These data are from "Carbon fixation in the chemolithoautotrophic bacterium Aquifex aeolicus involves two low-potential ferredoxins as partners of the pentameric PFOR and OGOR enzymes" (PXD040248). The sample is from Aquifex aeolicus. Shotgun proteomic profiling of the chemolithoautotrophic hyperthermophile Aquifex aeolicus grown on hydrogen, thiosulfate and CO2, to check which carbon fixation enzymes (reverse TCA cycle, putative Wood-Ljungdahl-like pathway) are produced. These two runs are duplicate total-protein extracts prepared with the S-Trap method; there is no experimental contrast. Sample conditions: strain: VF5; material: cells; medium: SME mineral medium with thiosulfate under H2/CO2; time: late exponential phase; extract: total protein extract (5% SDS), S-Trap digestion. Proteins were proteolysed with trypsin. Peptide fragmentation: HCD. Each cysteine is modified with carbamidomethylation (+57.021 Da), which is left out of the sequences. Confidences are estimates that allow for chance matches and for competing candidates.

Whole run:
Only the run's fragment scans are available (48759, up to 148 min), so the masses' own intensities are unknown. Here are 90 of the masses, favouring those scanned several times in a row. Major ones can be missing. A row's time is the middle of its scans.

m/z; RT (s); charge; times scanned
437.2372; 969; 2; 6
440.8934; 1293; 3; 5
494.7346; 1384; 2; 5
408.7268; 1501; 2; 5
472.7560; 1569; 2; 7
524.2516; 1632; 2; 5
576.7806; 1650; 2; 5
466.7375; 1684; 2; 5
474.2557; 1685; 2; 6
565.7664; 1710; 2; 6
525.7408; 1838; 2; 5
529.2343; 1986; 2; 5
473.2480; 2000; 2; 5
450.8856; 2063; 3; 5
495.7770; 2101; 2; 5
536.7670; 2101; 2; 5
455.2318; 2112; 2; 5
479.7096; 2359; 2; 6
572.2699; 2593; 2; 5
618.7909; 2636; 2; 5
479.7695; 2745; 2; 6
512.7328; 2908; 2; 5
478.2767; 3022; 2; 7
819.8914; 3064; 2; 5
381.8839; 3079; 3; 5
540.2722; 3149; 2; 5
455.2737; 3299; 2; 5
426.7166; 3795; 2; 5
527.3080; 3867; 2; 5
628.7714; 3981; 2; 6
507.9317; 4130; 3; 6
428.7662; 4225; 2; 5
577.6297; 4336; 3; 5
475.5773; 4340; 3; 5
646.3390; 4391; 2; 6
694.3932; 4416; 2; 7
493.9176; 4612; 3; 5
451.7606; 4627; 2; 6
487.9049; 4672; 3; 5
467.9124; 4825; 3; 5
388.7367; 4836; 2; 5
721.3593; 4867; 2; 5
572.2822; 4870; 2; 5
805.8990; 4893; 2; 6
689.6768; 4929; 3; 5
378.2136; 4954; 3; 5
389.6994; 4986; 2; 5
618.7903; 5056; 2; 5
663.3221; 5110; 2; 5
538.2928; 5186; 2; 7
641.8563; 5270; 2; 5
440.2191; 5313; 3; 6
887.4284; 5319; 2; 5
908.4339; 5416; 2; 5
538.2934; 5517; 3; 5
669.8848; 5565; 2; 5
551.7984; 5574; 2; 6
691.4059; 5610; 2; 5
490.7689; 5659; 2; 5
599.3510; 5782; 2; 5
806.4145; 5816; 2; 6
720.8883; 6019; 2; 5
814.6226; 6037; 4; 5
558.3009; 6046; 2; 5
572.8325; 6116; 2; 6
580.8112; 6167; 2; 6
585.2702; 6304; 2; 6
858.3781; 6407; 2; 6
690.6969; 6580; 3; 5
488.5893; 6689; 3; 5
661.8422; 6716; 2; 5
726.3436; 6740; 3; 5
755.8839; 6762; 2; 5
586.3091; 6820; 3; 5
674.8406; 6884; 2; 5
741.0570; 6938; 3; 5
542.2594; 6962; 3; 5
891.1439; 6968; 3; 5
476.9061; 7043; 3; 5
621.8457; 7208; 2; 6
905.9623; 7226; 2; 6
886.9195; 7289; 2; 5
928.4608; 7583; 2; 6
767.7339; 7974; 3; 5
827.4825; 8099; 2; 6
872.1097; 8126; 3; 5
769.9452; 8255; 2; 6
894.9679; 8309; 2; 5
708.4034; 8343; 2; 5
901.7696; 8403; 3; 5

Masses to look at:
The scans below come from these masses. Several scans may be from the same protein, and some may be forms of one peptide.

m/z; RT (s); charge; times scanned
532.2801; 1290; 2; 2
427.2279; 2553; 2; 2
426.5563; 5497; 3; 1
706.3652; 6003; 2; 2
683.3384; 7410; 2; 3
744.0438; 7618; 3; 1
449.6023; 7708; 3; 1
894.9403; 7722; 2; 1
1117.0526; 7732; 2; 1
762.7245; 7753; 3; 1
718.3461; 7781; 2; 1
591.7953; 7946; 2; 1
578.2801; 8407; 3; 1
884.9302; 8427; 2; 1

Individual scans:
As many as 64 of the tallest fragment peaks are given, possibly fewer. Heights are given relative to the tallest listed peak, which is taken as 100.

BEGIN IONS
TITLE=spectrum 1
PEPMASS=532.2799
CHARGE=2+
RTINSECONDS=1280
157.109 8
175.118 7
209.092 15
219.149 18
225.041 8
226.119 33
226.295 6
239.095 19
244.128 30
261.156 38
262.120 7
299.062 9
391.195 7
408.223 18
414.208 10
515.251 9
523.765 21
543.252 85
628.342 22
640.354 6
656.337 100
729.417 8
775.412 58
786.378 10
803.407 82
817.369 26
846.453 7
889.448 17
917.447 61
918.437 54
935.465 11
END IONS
Peaks accounted for:
y2 +NK: 261.156
y3 +F: 408.223
b3 +RQE: 414.208
b4 +E: 543.252
b5 +I: 656.337
b6 +F: 803.407
b7 +N: 917.447
y2-NH3: 244.128
y3-NH3: 391.195
y7-H2O: 889.448
b6-NH3: 786.378
a5: 628.342
a6: 775.412
prec-NH3++: 523.765
int. FN: 262.120
Proposed sequence: RQEEIFNK, confident, 99%

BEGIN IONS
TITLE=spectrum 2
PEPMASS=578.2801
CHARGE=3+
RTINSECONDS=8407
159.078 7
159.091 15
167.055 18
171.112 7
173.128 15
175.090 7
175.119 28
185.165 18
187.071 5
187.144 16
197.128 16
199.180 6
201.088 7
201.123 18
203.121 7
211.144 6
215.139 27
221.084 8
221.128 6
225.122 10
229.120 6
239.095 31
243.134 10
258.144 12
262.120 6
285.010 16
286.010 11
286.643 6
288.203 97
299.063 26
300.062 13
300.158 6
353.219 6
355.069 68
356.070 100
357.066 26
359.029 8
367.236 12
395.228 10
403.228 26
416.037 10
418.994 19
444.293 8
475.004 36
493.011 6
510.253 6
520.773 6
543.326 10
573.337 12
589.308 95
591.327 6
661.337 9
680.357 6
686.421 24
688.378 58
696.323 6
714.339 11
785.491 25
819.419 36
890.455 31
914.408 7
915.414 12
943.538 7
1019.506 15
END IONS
Peaks accounted for: none made
Proposed sequence: unassigned

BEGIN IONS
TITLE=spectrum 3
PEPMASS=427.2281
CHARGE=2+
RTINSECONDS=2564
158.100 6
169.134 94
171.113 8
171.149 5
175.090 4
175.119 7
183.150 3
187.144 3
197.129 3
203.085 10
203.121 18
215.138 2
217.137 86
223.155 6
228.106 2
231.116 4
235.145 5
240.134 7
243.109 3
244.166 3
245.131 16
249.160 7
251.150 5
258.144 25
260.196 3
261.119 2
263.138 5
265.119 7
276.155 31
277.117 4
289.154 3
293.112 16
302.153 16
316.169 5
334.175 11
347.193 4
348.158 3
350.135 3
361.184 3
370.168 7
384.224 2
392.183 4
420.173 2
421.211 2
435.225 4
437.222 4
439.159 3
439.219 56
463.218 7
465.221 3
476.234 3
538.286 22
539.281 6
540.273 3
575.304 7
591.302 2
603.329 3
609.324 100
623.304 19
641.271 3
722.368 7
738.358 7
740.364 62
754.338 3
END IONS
Peaks accounted for:
y2 +EK: 276.155
y3 +Y: 439.219
y4 +V: 538.286
y5 +A: 609.324
y6 +M: 740.364
b2 +IM: 245.131
b3 +A: 316.169
y2-H2O: 258.144
y3-H2O: 421.211
a2: 217.137
int. AV: 171.113
int. MA-CO: 175.090
int. MA: 203.085
int. VY-CO: 235.145
int. VY: 263.138
int. YE-CO: 265.119
int. YE: 293.112
int. MAV: 302.153
int. AVY: 334.175
int. VYE: 392.183
int. AVYE: 463.218
Proposed sequence: IMAVYEK, confident, 98%

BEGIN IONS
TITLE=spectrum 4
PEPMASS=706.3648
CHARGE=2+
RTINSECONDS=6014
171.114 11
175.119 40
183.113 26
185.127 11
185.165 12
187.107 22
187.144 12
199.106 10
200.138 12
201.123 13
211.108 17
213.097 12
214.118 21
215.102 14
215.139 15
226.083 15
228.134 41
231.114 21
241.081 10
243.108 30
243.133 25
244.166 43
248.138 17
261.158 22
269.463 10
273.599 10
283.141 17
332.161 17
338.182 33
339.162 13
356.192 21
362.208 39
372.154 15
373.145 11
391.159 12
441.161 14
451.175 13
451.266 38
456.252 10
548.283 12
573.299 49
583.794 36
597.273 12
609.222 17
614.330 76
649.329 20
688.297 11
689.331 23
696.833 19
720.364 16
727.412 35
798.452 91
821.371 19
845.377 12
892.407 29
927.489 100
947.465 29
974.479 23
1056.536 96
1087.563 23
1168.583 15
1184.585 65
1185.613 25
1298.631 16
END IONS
Peaks accounted for:
y1 +R: 175.119
y2 +Y: 338.182
y3 +L: 451.266
y4 +Y: 614.330
y5 +L: 727.412
y6 +A: 798.452
y7 +E: 927.489
y8 +E: 1056.536
y9 +Q: 1184.585
y10 +N: 1298.631
b2 +IN: 228.134
b3 +Q: 356.192
y9-H2O++: 583.794
b2-NH3: 211.108
b3-NH3: 339.162
a2: 200.138
int. AL: 185.127
int. NQ: 243.108
Proposed sequence: INQEEALYLYR, confident, 99%

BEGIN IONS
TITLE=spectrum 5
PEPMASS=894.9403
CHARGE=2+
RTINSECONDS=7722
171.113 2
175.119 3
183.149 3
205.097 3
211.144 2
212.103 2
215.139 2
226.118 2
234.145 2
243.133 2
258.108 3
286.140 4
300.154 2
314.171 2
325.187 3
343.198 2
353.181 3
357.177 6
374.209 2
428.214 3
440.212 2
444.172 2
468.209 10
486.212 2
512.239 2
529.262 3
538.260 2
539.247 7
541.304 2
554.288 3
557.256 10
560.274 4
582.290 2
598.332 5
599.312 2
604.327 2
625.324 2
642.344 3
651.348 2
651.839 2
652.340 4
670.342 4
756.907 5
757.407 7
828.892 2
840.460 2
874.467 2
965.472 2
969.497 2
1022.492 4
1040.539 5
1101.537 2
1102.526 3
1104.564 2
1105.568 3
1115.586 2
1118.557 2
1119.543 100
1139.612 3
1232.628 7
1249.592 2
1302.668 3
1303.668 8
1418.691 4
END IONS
Peaks accounted for:
y1 +R: 175.119
y4 +FSE: 538.260
y5 +I: 651.348
y9: 965.472
y10 +G: 1022.492
y11 +P: 1119.543
y11++: 560.274
y12 +L: 1232.628
y13 +A: 1303.668
y13++: 652.340
y14 +D: 1418.691
b3 +EAG: 258.108
b6 +LDA: 557.256
b7 +L: 670.342
y11-H2O: 1101.537
y11-NH3: 1102.526
b4-H2O: 353.181
b5-H2O: 468.209
b6-H2O: 539.247
a6: 529.262
a7: 642.344
int. GL: 171.113
int. LP-CO: 183.149
int. LP: 211.144
int. PGG: 212.103
int. EI-CO: 215.139
int. EI: 243.133
int. GLD: 286.140
int. LDA: 300.154
int. AEI: 314.171
int. LPGG: 325.187
int. AGLD: 357.177
Proposed sequence: EAGLDALPGGGAEIFSER, confident, 99%
Likely co-fragmented peptide: FGAPIYVAEHVLEQSK, 2+, precursor 894.47. Ions: b2 205.097, y2 234.145, y5 604.327, y7 840.460, y8 969.497, y9 1040.539, y10 1139.612, y11 1302.668

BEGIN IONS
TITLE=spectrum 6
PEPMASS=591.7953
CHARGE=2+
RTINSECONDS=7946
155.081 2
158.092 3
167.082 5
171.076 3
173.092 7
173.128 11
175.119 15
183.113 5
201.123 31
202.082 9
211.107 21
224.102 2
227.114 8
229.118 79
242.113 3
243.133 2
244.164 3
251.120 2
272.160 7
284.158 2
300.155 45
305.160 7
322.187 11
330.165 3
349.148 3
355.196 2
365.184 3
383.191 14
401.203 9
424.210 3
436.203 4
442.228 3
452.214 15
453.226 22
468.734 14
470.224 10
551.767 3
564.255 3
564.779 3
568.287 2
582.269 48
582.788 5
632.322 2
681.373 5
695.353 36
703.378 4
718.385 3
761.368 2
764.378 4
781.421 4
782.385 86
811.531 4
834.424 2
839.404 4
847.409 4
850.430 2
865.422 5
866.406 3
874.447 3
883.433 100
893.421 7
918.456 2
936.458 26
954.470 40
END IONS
Peaks accounted for:
y1 +R: 175.119
y4 +M[Oxidation]GG: 436.203
y8: 954.470
b2 +VE: 229.118
y1-NH3: 158.092
y8-H2O: 936.458
y8-H2O++: 468.734
b2-H2O: 211.107
b4-H2O: 453.226
a2: 201.123
a3: 330.165
prec-H2O++: 582.788
Proposed sequence: VEELYLM[Oxidation]GGR, probable, 85%

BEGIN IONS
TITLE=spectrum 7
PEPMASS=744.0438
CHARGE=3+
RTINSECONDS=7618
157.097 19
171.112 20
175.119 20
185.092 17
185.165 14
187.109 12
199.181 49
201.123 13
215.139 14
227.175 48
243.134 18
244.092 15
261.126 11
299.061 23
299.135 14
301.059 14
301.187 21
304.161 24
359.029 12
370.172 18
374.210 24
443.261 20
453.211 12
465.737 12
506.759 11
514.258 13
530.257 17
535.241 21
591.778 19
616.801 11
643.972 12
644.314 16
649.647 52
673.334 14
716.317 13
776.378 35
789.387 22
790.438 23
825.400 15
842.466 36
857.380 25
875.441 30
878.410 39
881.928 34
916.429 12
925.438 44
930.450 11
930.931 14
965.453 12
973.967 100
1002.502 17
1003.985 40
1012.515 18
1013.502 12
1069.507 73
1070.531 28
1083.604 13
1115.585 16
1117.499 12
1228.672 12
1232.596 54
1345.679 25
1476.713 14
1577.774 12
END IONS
Peaks accounted for:
y1 +R: 175.119
y2 +E: 304.161
y6: 776.378
y7 +V: 875.441
y8 +H: 1012.515
y8++: 506.759
y9 +G: 1069.507
y10 +Y: 1232.596
y10++: 616.801
y11 +L: 1345.679
y11++: 673.334
y12 +M: 1476.713
y13 +T: 1577.774
y13++: 789.387
y15++ +NA: 881.928
y16++ +S: 925.438
y17++ +P: 973.967
y17+++: 649.647
b2 +LG: 171.112
y16-H2O++: 916.429
y17-NH3++: 965.453
int. PSN: 299.135
int. PSNA: 370.172
Proposed sequence: LGIPSNATMLYGHVETLEER, confident, 99%

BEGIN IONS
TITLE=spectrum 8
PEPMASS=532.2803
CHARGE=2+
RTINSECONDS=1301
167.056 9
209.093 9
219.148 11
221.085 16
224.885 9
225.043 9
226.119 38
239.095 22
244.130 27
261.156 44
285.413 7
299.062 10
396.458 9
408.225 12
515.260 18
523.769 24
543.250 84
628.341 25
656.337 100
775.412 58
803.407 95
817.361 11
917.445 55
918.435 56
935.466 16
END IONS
Same precursor as scan 1 and at about the same time. Shared peaks include that scan's b4, b5, b6, b7, y2 and y3.
Peaks accounted for:
y2 +NK: 261.156
y3 +F: 408.225
b4: 543.250
b5 +I: 656.337
b6 +F: 803.407
b7 +N: 917.445
y2-NH3: 244.130
a4: 515.260
a5: 628.341
a6: 775.412
prec-NH3++: 523.769
Proposed sequence: RQEEIFNK, confident, 99%

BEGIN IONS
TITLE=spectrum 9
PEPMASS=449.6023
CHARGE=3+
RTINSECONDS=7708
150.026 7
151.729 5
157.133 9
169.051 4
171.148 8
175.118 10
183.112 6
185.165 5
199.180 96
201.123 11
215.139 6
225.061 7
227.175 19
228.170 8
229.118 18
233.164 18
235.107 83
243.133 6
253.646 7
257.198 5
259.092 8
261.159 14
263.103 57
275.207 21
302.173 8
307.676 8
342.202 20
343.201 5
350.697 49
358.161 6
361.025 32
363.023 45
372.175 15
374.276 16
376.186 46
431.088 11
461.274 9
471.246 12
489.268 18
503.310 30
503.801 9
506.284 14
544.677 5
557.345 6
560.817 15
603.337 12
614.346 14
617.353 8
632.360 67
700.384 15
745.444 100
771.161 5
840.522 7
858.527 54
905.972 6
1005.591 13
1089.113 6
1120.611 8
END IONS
Peaks accounted for:
y2 +KK: 275.207
y3 +V: 374.276
y5 +EE: 632.360
y6 +I: 745.444
y7 +L: 858.527
y8 +F: 1005.591
y9 +D: 1120.611
y9++: 560.817
y10++ +L: 617.353
b2 +LL: 227.175
b3 +D: 342.202
b4 +F: 489.268
y2-H2O: 257.198
y5-H2O: 614.346
y5-H2O++: 307.676
y7-H2O: 840.522
a2: 199.180
a4: 461.274
int. LD-CO: 201.123
int. IE-CO: 215.139
int. VK: 228.170
int. LD: 229.118
int. FL-CO: 233.164
int. DF-CO: 235.107
int. IE: 243.133
int. EE: 259.092
int. FL: 261.159
int. DF: 263.103
int. EEV: 358.161
int. IEE: 372.175
int. LDF: 376.186
int. IEEV: 471.246
Proposed sequence: LLDFLIEEVKK, confident, 99%

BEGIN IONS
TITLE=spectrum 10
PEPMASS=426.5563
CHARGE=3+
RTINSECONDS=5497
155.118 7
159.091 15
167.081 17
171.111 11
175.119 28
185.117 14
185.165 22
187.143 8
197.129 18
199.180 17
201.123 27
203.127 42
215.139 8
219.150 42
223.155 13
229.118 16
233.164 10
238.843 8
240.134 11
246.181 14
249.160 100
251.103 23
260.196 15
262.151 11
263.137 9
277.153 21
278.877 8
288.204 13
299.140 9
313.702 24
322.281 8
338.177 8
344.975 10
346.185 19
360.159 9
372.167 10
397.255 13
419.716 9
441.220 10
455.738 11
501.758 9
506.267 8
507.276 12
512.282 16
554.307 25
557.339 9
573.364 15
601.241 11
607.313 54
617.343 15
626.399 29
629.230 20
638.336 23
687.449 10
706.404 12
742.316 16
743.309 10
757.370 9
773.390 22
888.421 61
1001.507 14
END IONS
Peaks accounted for:
y2 +IK: 260.196
y3 +H: 397.255
y4 +D: 512.282
y6 +NF: 773.390
y7 +D: 888.421
y8 +L: 1001.507
b2 +IY: 277.153
a2: 249.160
Proposed sequence: IYLDNFDHIK, confident, 99%

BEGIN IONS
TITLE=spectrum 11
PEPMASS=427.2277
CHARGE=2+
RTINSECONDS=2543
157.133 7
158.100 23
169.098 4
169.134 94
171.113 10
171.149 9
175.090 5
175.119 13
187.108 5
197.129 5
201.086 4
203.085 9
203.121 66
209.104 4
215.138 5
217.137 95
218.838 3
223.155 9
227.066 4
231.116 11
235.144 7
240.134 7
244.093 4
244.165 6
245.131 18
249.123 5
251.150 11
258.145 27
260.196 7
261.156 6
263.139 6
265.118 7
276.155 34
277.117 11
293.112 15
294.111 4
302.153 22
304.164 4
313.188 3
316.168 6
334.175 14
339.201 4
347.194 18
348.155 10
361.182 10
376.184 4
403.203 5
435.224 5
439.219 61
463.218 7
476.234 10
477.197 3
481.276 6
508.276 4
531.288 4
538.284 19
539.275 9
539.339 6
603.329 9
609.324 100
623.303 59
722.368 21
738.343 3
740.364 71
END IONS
The same precursor as scan 3 and at about the same time. Shared peaks include scan 3's b2, b3, y2, y3, y4, y5 and y6.
Peaks accounted for:
y2 +EK: 276.155
y3 +Y: 439.219
y4 +V: 538.284
y5 +A: 609.324
y6 +M: 740.364
b2 +IM: 245.131
b3 +A: 316.168
y2-H2O: 258.145
a2: 217.137
int. AV: 171.113
int. MA-CO: 175.090
int. MA: 203.085
int. VY-CO: 235.144
int. VY: 263.139
int. YE-CO: 265.118
int. YE: 293.112
int. MAV: 302.153
int. AVY: 334.175
int. AVYE: 463.218
Proposed sequence: IMAVYEK, confident, 98%

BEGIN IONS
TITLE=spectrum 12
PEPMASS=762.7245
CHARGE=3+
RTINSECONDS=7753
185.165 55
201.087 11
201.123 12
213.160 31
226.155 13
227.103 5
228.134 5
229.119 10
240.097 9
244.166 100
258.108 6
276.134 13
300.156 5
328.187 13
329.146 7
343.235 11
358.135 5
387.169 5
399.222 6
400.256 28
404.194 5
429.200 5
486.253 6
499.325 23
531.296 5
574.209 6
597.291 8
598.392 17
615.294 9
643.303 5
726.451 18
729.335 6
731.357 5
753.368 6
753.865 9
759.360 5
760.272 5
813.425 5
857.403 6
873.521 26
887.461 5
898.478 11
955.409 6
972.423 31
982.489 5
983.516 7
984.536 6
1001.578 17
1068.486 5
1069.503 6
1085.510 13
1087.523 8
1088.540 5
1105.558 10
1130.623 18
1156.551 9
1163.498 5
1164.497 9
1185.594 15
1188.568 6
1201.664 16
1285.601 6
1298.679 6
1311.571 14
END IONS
Peaks accounted for:
y2 +PK: 244.166
y3 +V: 343.235
y4 +G: 400.256
y5 +V: 499.325
y6 +V: 598.392
y7 +Q: 726.451
y8 +F: 873.521
y9 +Q: 1001.578
y10 +E: 1130.623
y11 +A: 1201.664
b2 +VI: 213.160
b3 +D: 328.187
b4 +A: 399.222
b5 +S: 486.253
b6 +E: 615.294
b7 +N: 729.335
b8 +Q: 857.403
b9 +D: 972.423
b10 +L: 1085.510
b11 +A: 1156.551
b12 +E: 1285.601
y2-H2O: 226.155
b6-H2O: 597.291
b9-NH3: 955.409
b10-NH3: 1068.486
a2: 185.165
int. AE: 201.087
int. ID-CO: 201.123
int. QV: 228.134
int. ID: 229.119
int. EQ-H2O: 240.097
int. EQ: 258.108
int. QF: 276.134
int. IDA: 300.156
int. AEQ: 329.146
int. NQD: 358.135
int. QFQ: 404.194
int. DLAE: 429.200
Proposed sequence: VIDASENQDLAEQFQVVGVPK, confident, 99%

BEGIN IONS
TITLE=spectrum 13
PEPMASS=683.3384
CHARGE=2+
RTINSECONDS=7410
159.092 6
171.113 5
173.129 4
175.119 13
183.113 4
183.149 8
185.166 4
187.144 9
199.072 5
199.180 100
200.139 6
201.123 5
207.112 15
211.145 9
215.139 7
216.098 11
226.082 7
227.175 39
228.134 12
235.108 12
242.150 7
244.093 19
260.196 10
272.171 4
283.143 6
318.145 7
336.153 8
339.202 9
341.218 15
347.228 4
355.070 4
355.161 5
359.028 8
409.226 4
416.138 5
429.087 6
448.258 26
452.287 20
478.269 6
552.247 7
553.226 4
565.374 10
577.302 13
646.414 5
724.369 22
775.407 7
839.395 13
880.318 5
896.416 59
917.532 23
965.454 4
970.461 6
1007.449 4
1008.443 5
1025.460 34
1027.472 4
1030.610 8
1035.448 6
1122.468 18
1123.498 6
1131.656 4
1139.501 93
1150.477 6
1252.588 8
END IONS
Peaks accounted for:
y2 +IK: 260.196
y4 +GM: 448.258
y5 +E: 577.302
y6 +F: 724.369
y7 +D: 839.395
y8 +G: 896.416
y9 +E: 1025.460
y10 +N: 1139.501
y11 +L: 1252.588
b2 +LL: 227.175
b3 +N: 341.218
y9-H2O: 1007.449
y10-NH3: 1122.468
a2: 199.180
int. LN-CO: 200.139
int. NE-CO: 216.098
int. NE-H2O: 226.082
int. LN: 228.134
int. NE: 244.093
int. NEGD: 416.138
Proposed sequence: LLNEGDFEGMIK, confident, 99%

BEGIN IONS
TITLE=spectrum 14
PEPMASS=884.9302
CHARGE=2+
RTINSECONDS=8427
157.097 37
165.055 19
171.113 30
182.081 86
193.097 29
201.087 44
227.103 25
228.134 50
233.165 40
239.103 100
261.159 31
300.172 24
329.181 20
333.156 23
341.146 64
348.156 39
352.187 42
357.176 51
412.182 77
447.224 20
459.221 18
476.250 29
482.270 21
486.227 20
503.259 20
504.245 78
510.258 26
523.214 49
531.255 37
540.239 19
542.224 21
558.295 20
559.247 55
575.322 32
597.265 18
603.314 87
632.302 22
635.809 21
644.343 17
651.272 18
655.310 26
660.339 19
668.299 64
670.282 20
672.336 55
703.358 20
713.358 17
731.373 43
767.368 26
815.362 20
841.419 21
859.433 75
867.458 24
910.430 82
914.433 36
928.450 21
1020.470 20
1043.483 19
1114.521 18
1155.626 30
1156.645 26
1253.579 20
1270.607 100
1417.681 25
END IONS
Peaks accounted for:
y1 +Y: 182.081
y2 +G: 239.103
y3 +L: 352.187
y8: 910.430
b2 +GV: 157.097
b3 +A: 228.134
b4 +E: 357.176
b5 +F: 504.245
b6 +V: 603.314
b7 +G: 660.339
b8 +A: 731.373
b9 +Q: 859.433
b13: 1270.607
b14 +F: 1417.681
y9-H2O: 1020.470
b8-H2O: 713.358
b9-H2O: 841.419
b13-NH3: 1253.579
a4: 329.181
a5: 476.250
a6: 575.322
int. VA: 171.113
int. AE: 201.087
int. PE: 227.103
int. FL-CO: 233.165
int. FL: 261.159
int. NAF: 333.156
int. PEN: 341.146
int. AEF: 348.156
int. PENA: 412.182
int. VAEF: 447.224
int. PENAF: 559.247
int. PENAFL: 672.336
Proposed sequence: GVAEFVGAQPENAFLGY, confident, 99%

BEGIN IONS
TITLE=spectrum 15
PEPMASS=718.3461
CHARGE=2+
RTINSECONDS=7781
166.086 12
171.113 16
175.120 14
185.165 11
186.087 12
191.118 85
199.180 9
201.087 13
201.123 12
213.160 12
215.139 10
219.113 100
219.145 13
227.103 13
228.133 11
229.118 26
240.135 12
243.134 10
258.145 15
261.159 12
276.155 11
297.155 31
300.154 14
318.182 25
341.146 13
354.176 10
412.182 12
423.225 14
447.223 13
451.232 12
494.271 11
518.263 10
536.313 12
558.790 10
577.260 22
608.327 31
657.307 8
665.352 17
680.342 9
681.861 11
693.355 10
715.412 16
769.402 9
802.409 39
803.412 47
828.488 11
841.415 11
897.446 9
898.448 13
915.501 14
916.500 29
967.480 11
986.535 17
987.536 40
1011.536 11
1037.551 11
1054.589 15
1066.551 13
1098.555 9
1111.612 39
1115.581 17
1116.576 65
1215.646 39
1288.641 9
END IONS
Peaks accounted for:
y1 +F: 166.086
y5: 577.260
b3 +GVA: 228.133
y2-H2O: 219.113
b9-H2O: 841.415
Proposed sequence: GVAEFVGAQPENAF, possible, 40%

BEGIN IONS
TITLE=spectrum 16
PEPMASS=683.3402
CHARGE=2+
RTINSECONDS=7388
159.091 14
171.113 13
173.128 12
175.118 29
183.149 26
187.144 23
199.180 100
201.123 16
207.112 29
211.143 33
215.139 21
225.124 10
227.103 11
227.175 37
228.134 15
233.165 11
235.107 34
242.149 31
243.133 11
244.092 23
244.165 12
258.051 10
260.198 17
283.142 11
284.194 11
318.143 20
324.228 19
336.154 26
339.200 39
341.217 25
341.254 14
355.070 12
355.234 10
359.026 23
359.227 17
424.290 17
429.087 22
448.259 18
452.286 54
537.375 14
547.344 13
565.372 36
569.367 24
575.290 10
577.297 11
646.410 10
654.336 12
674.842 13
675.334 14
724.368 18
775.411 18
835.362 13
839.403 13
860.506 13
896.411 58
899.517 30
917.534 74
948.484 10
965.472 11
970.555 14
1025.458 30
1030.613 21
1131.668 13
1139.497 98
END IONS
The same precursor as scan 13 and at about the same time. Recurring here: scan 13's y2, y4, y5, y6, y7, y8, y9 and y10.
Peaks accounted for:
y2 +IK: 260.198
y4 +GM: 448.259
y5 +E: 577.297
y6 +F: 724.368
y7 +D: 839.403
y8 +G: 896.411
y9 +E: 1025.458
y10 +N: 1139.497
b2 +LL: 227.175
b3 +N: 341.217
a2: 199.180
Proposed sequence: LLNEGDFEGMIK, confident, 99%

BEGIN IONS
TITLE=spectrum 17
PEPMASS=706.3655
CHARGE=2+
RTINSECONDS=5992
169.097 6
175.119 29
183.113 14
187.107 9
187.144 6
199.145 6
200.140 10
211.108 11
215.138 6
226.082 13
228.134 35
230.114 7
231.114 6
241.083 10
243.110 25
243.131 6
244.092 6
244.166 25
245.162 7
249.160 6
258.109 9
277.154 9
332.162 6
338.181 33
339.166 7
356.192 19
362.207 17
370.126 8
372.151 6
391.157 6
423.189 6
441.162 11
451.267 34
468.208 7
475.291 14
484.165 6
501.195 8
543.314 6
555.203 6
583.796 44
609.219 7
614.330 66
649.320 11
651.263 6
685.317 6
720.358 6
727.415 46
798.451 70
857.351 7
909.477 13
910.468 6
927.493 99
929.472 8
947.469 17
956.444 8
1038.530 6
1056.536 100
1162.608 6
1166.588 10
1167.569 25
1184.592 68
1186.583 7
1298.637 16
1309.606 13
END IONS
The same precursor as scan 4 and at about the same time. Shared peaks include that scan's y3, y4, y5, y6, y7, y8, y9 and y10.
Peaks accounted for:
y1 +R: 175.119
y2 +Y: 338.181
y3 +L: 451.267
y4 +Y: 614.330
y5 +L: 727.415
y6 +A: 798.451
y7 +E: 927.493
y8 +E: 1056.536
y9 +Q: 1184.592
y10 +N: 1298.637
b2 +IN: 228.134
b3 +Q: 356.192
b6 +EEA: 685.317
y7-H2O: 909.477
y7-NH3: 910.468
y8-H2O: 1038.530
y9-H2O: 1166.588
y9-NH3: 1167.569
y9-H2O++: 583.796
b2-NH3: 211.108
b3-NH3: 339.166
b4-NH3: 468.208
a2: 200.140
int. QE-CO: 230.114
int. NQ: 243.110
int. LY-CO: 249.160
int. QE: 258.109
int. LY: 277.154
int. NQE: 372.151
int. NQEE: 501.195
Proposed sequence: INQEEALYLYR, confident, 99%

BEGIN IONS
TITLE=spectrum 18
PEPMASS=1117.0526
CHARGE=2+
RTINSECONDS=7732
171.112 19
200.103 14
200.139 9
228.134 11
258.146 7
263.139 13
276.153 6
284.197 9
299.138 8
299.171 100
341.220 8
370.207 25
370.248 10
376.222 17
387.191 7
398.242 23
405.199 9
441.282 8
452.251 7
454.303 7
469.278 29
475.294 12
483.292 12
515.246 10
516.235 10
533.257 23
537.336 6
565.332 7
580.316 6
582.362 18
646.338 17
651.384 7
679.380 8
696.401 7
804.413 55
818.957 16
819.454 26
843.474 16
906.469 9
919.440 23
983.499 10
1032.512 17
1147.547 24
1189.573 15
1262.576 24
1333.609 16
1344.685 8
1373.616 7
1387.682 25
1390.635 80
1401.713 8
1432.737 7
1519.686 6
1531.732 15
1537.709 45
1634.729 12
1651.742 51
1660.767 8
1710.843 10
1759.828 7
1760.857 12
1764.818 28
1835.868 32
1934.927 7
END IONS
Peaks accounted for:
y2 +EK: 276.153
y3 +E: 405.199
y4 +Q: 533.257
y5 +I: 646.338
y7 +GT: 804.413
y8 +D: 919.440
y9 +L: 1032.512
y10 +D: 1147.547
y11 +D: 1262.576
y12 +A: 1333.609
y13 +G: 1390.635
y14 +F: 1537.709
y15 +N: 1651.742
y16 +L: 1764.818
y17 +A: 1835.868
y18 +V: 1934.927
b2 +VA: 171.112
b3 +Q: 299.171
b4 +V: 398.242
b5 +A: 469.278
b6 +L: 582.362
b7 +N: 696.401
b8 +F: 843.474
y2-H2O: 258.146
y3-H2O: 387.191
y4-H2O: 515.246
y4-NH3: 516.235
y13-NH3: 1373.616
y14-H2O: 1519.686
y15-NH3: 1634.729
b5-NH3: 452.251
b6-NH3: 565.332
b7-NH3: 679.380
a4: 370.248
a5: 441.282
int. AQ: 200.103
int. QV-CO: 200.139
int. QV: 228.134
int. VAL: 284.197
int. AQVA: 370.207
Proposed sequence: VAQVALNFGADDLDGTIQEEK, confident, 99%

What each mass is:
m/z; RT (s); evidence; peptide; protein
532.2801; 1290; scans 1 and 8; RQEEIFNK; aq_1570
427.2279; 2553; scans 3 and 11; IMAVYEK; gua
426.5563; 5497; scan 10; IYLDNFDHIK; mqnE
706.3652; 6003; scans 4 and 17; INQEEALYLYR; mqnE
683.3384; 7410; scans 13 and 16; LLNEGDFEGMIK; aq_1570
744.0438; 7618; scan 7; LGIPSNATMLYGHVETLEER; mqnE
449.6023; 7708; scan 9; LLDFLIEEVKK; aq_1570
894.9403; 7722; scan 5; EAGLDALPGGGAEIFSER; mqnE
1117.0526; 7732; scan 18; VAQVALNFGADDLDGTIQEEK; mqnE
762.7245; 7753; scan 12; VIDASENQDLAEQFQVVGVPK; gua
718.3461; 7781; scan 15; GVAEFVGAQPENAF (only a guess); gua, if the peptide is right
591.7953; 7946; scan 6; VEELYLM[Oxidation]GGR; mqnE
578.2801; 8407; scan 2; unassigned; -
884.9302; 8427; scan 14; GVAEFVGAQPENAFLGY; gua

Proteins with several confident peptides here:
- Scans 1, 8, 9, 13 and 16: 3 peptides of Uncharacterized protein aq_1570 (aq_1570, O67514). These scans cover residues 65-76 and 98-116 of its 128 residues.
- Scans 3, 11, 12 and 14: 3 peptides of Glutaredoxin-like protein (gua, O66753). These scans cover residues 172-192 and 198-221 of its 229 residues. Scan 15 may belong here too.
- Scans 4, 5, 6, 7, 10, 17 and 18: 6 peptides of Aminodeoxyfutalosine synthase (mqnE, O66888). These scans cover residues 30-40, 107-116, 177-194, 219-238, 289-298 and 308-328 of its 371 residues.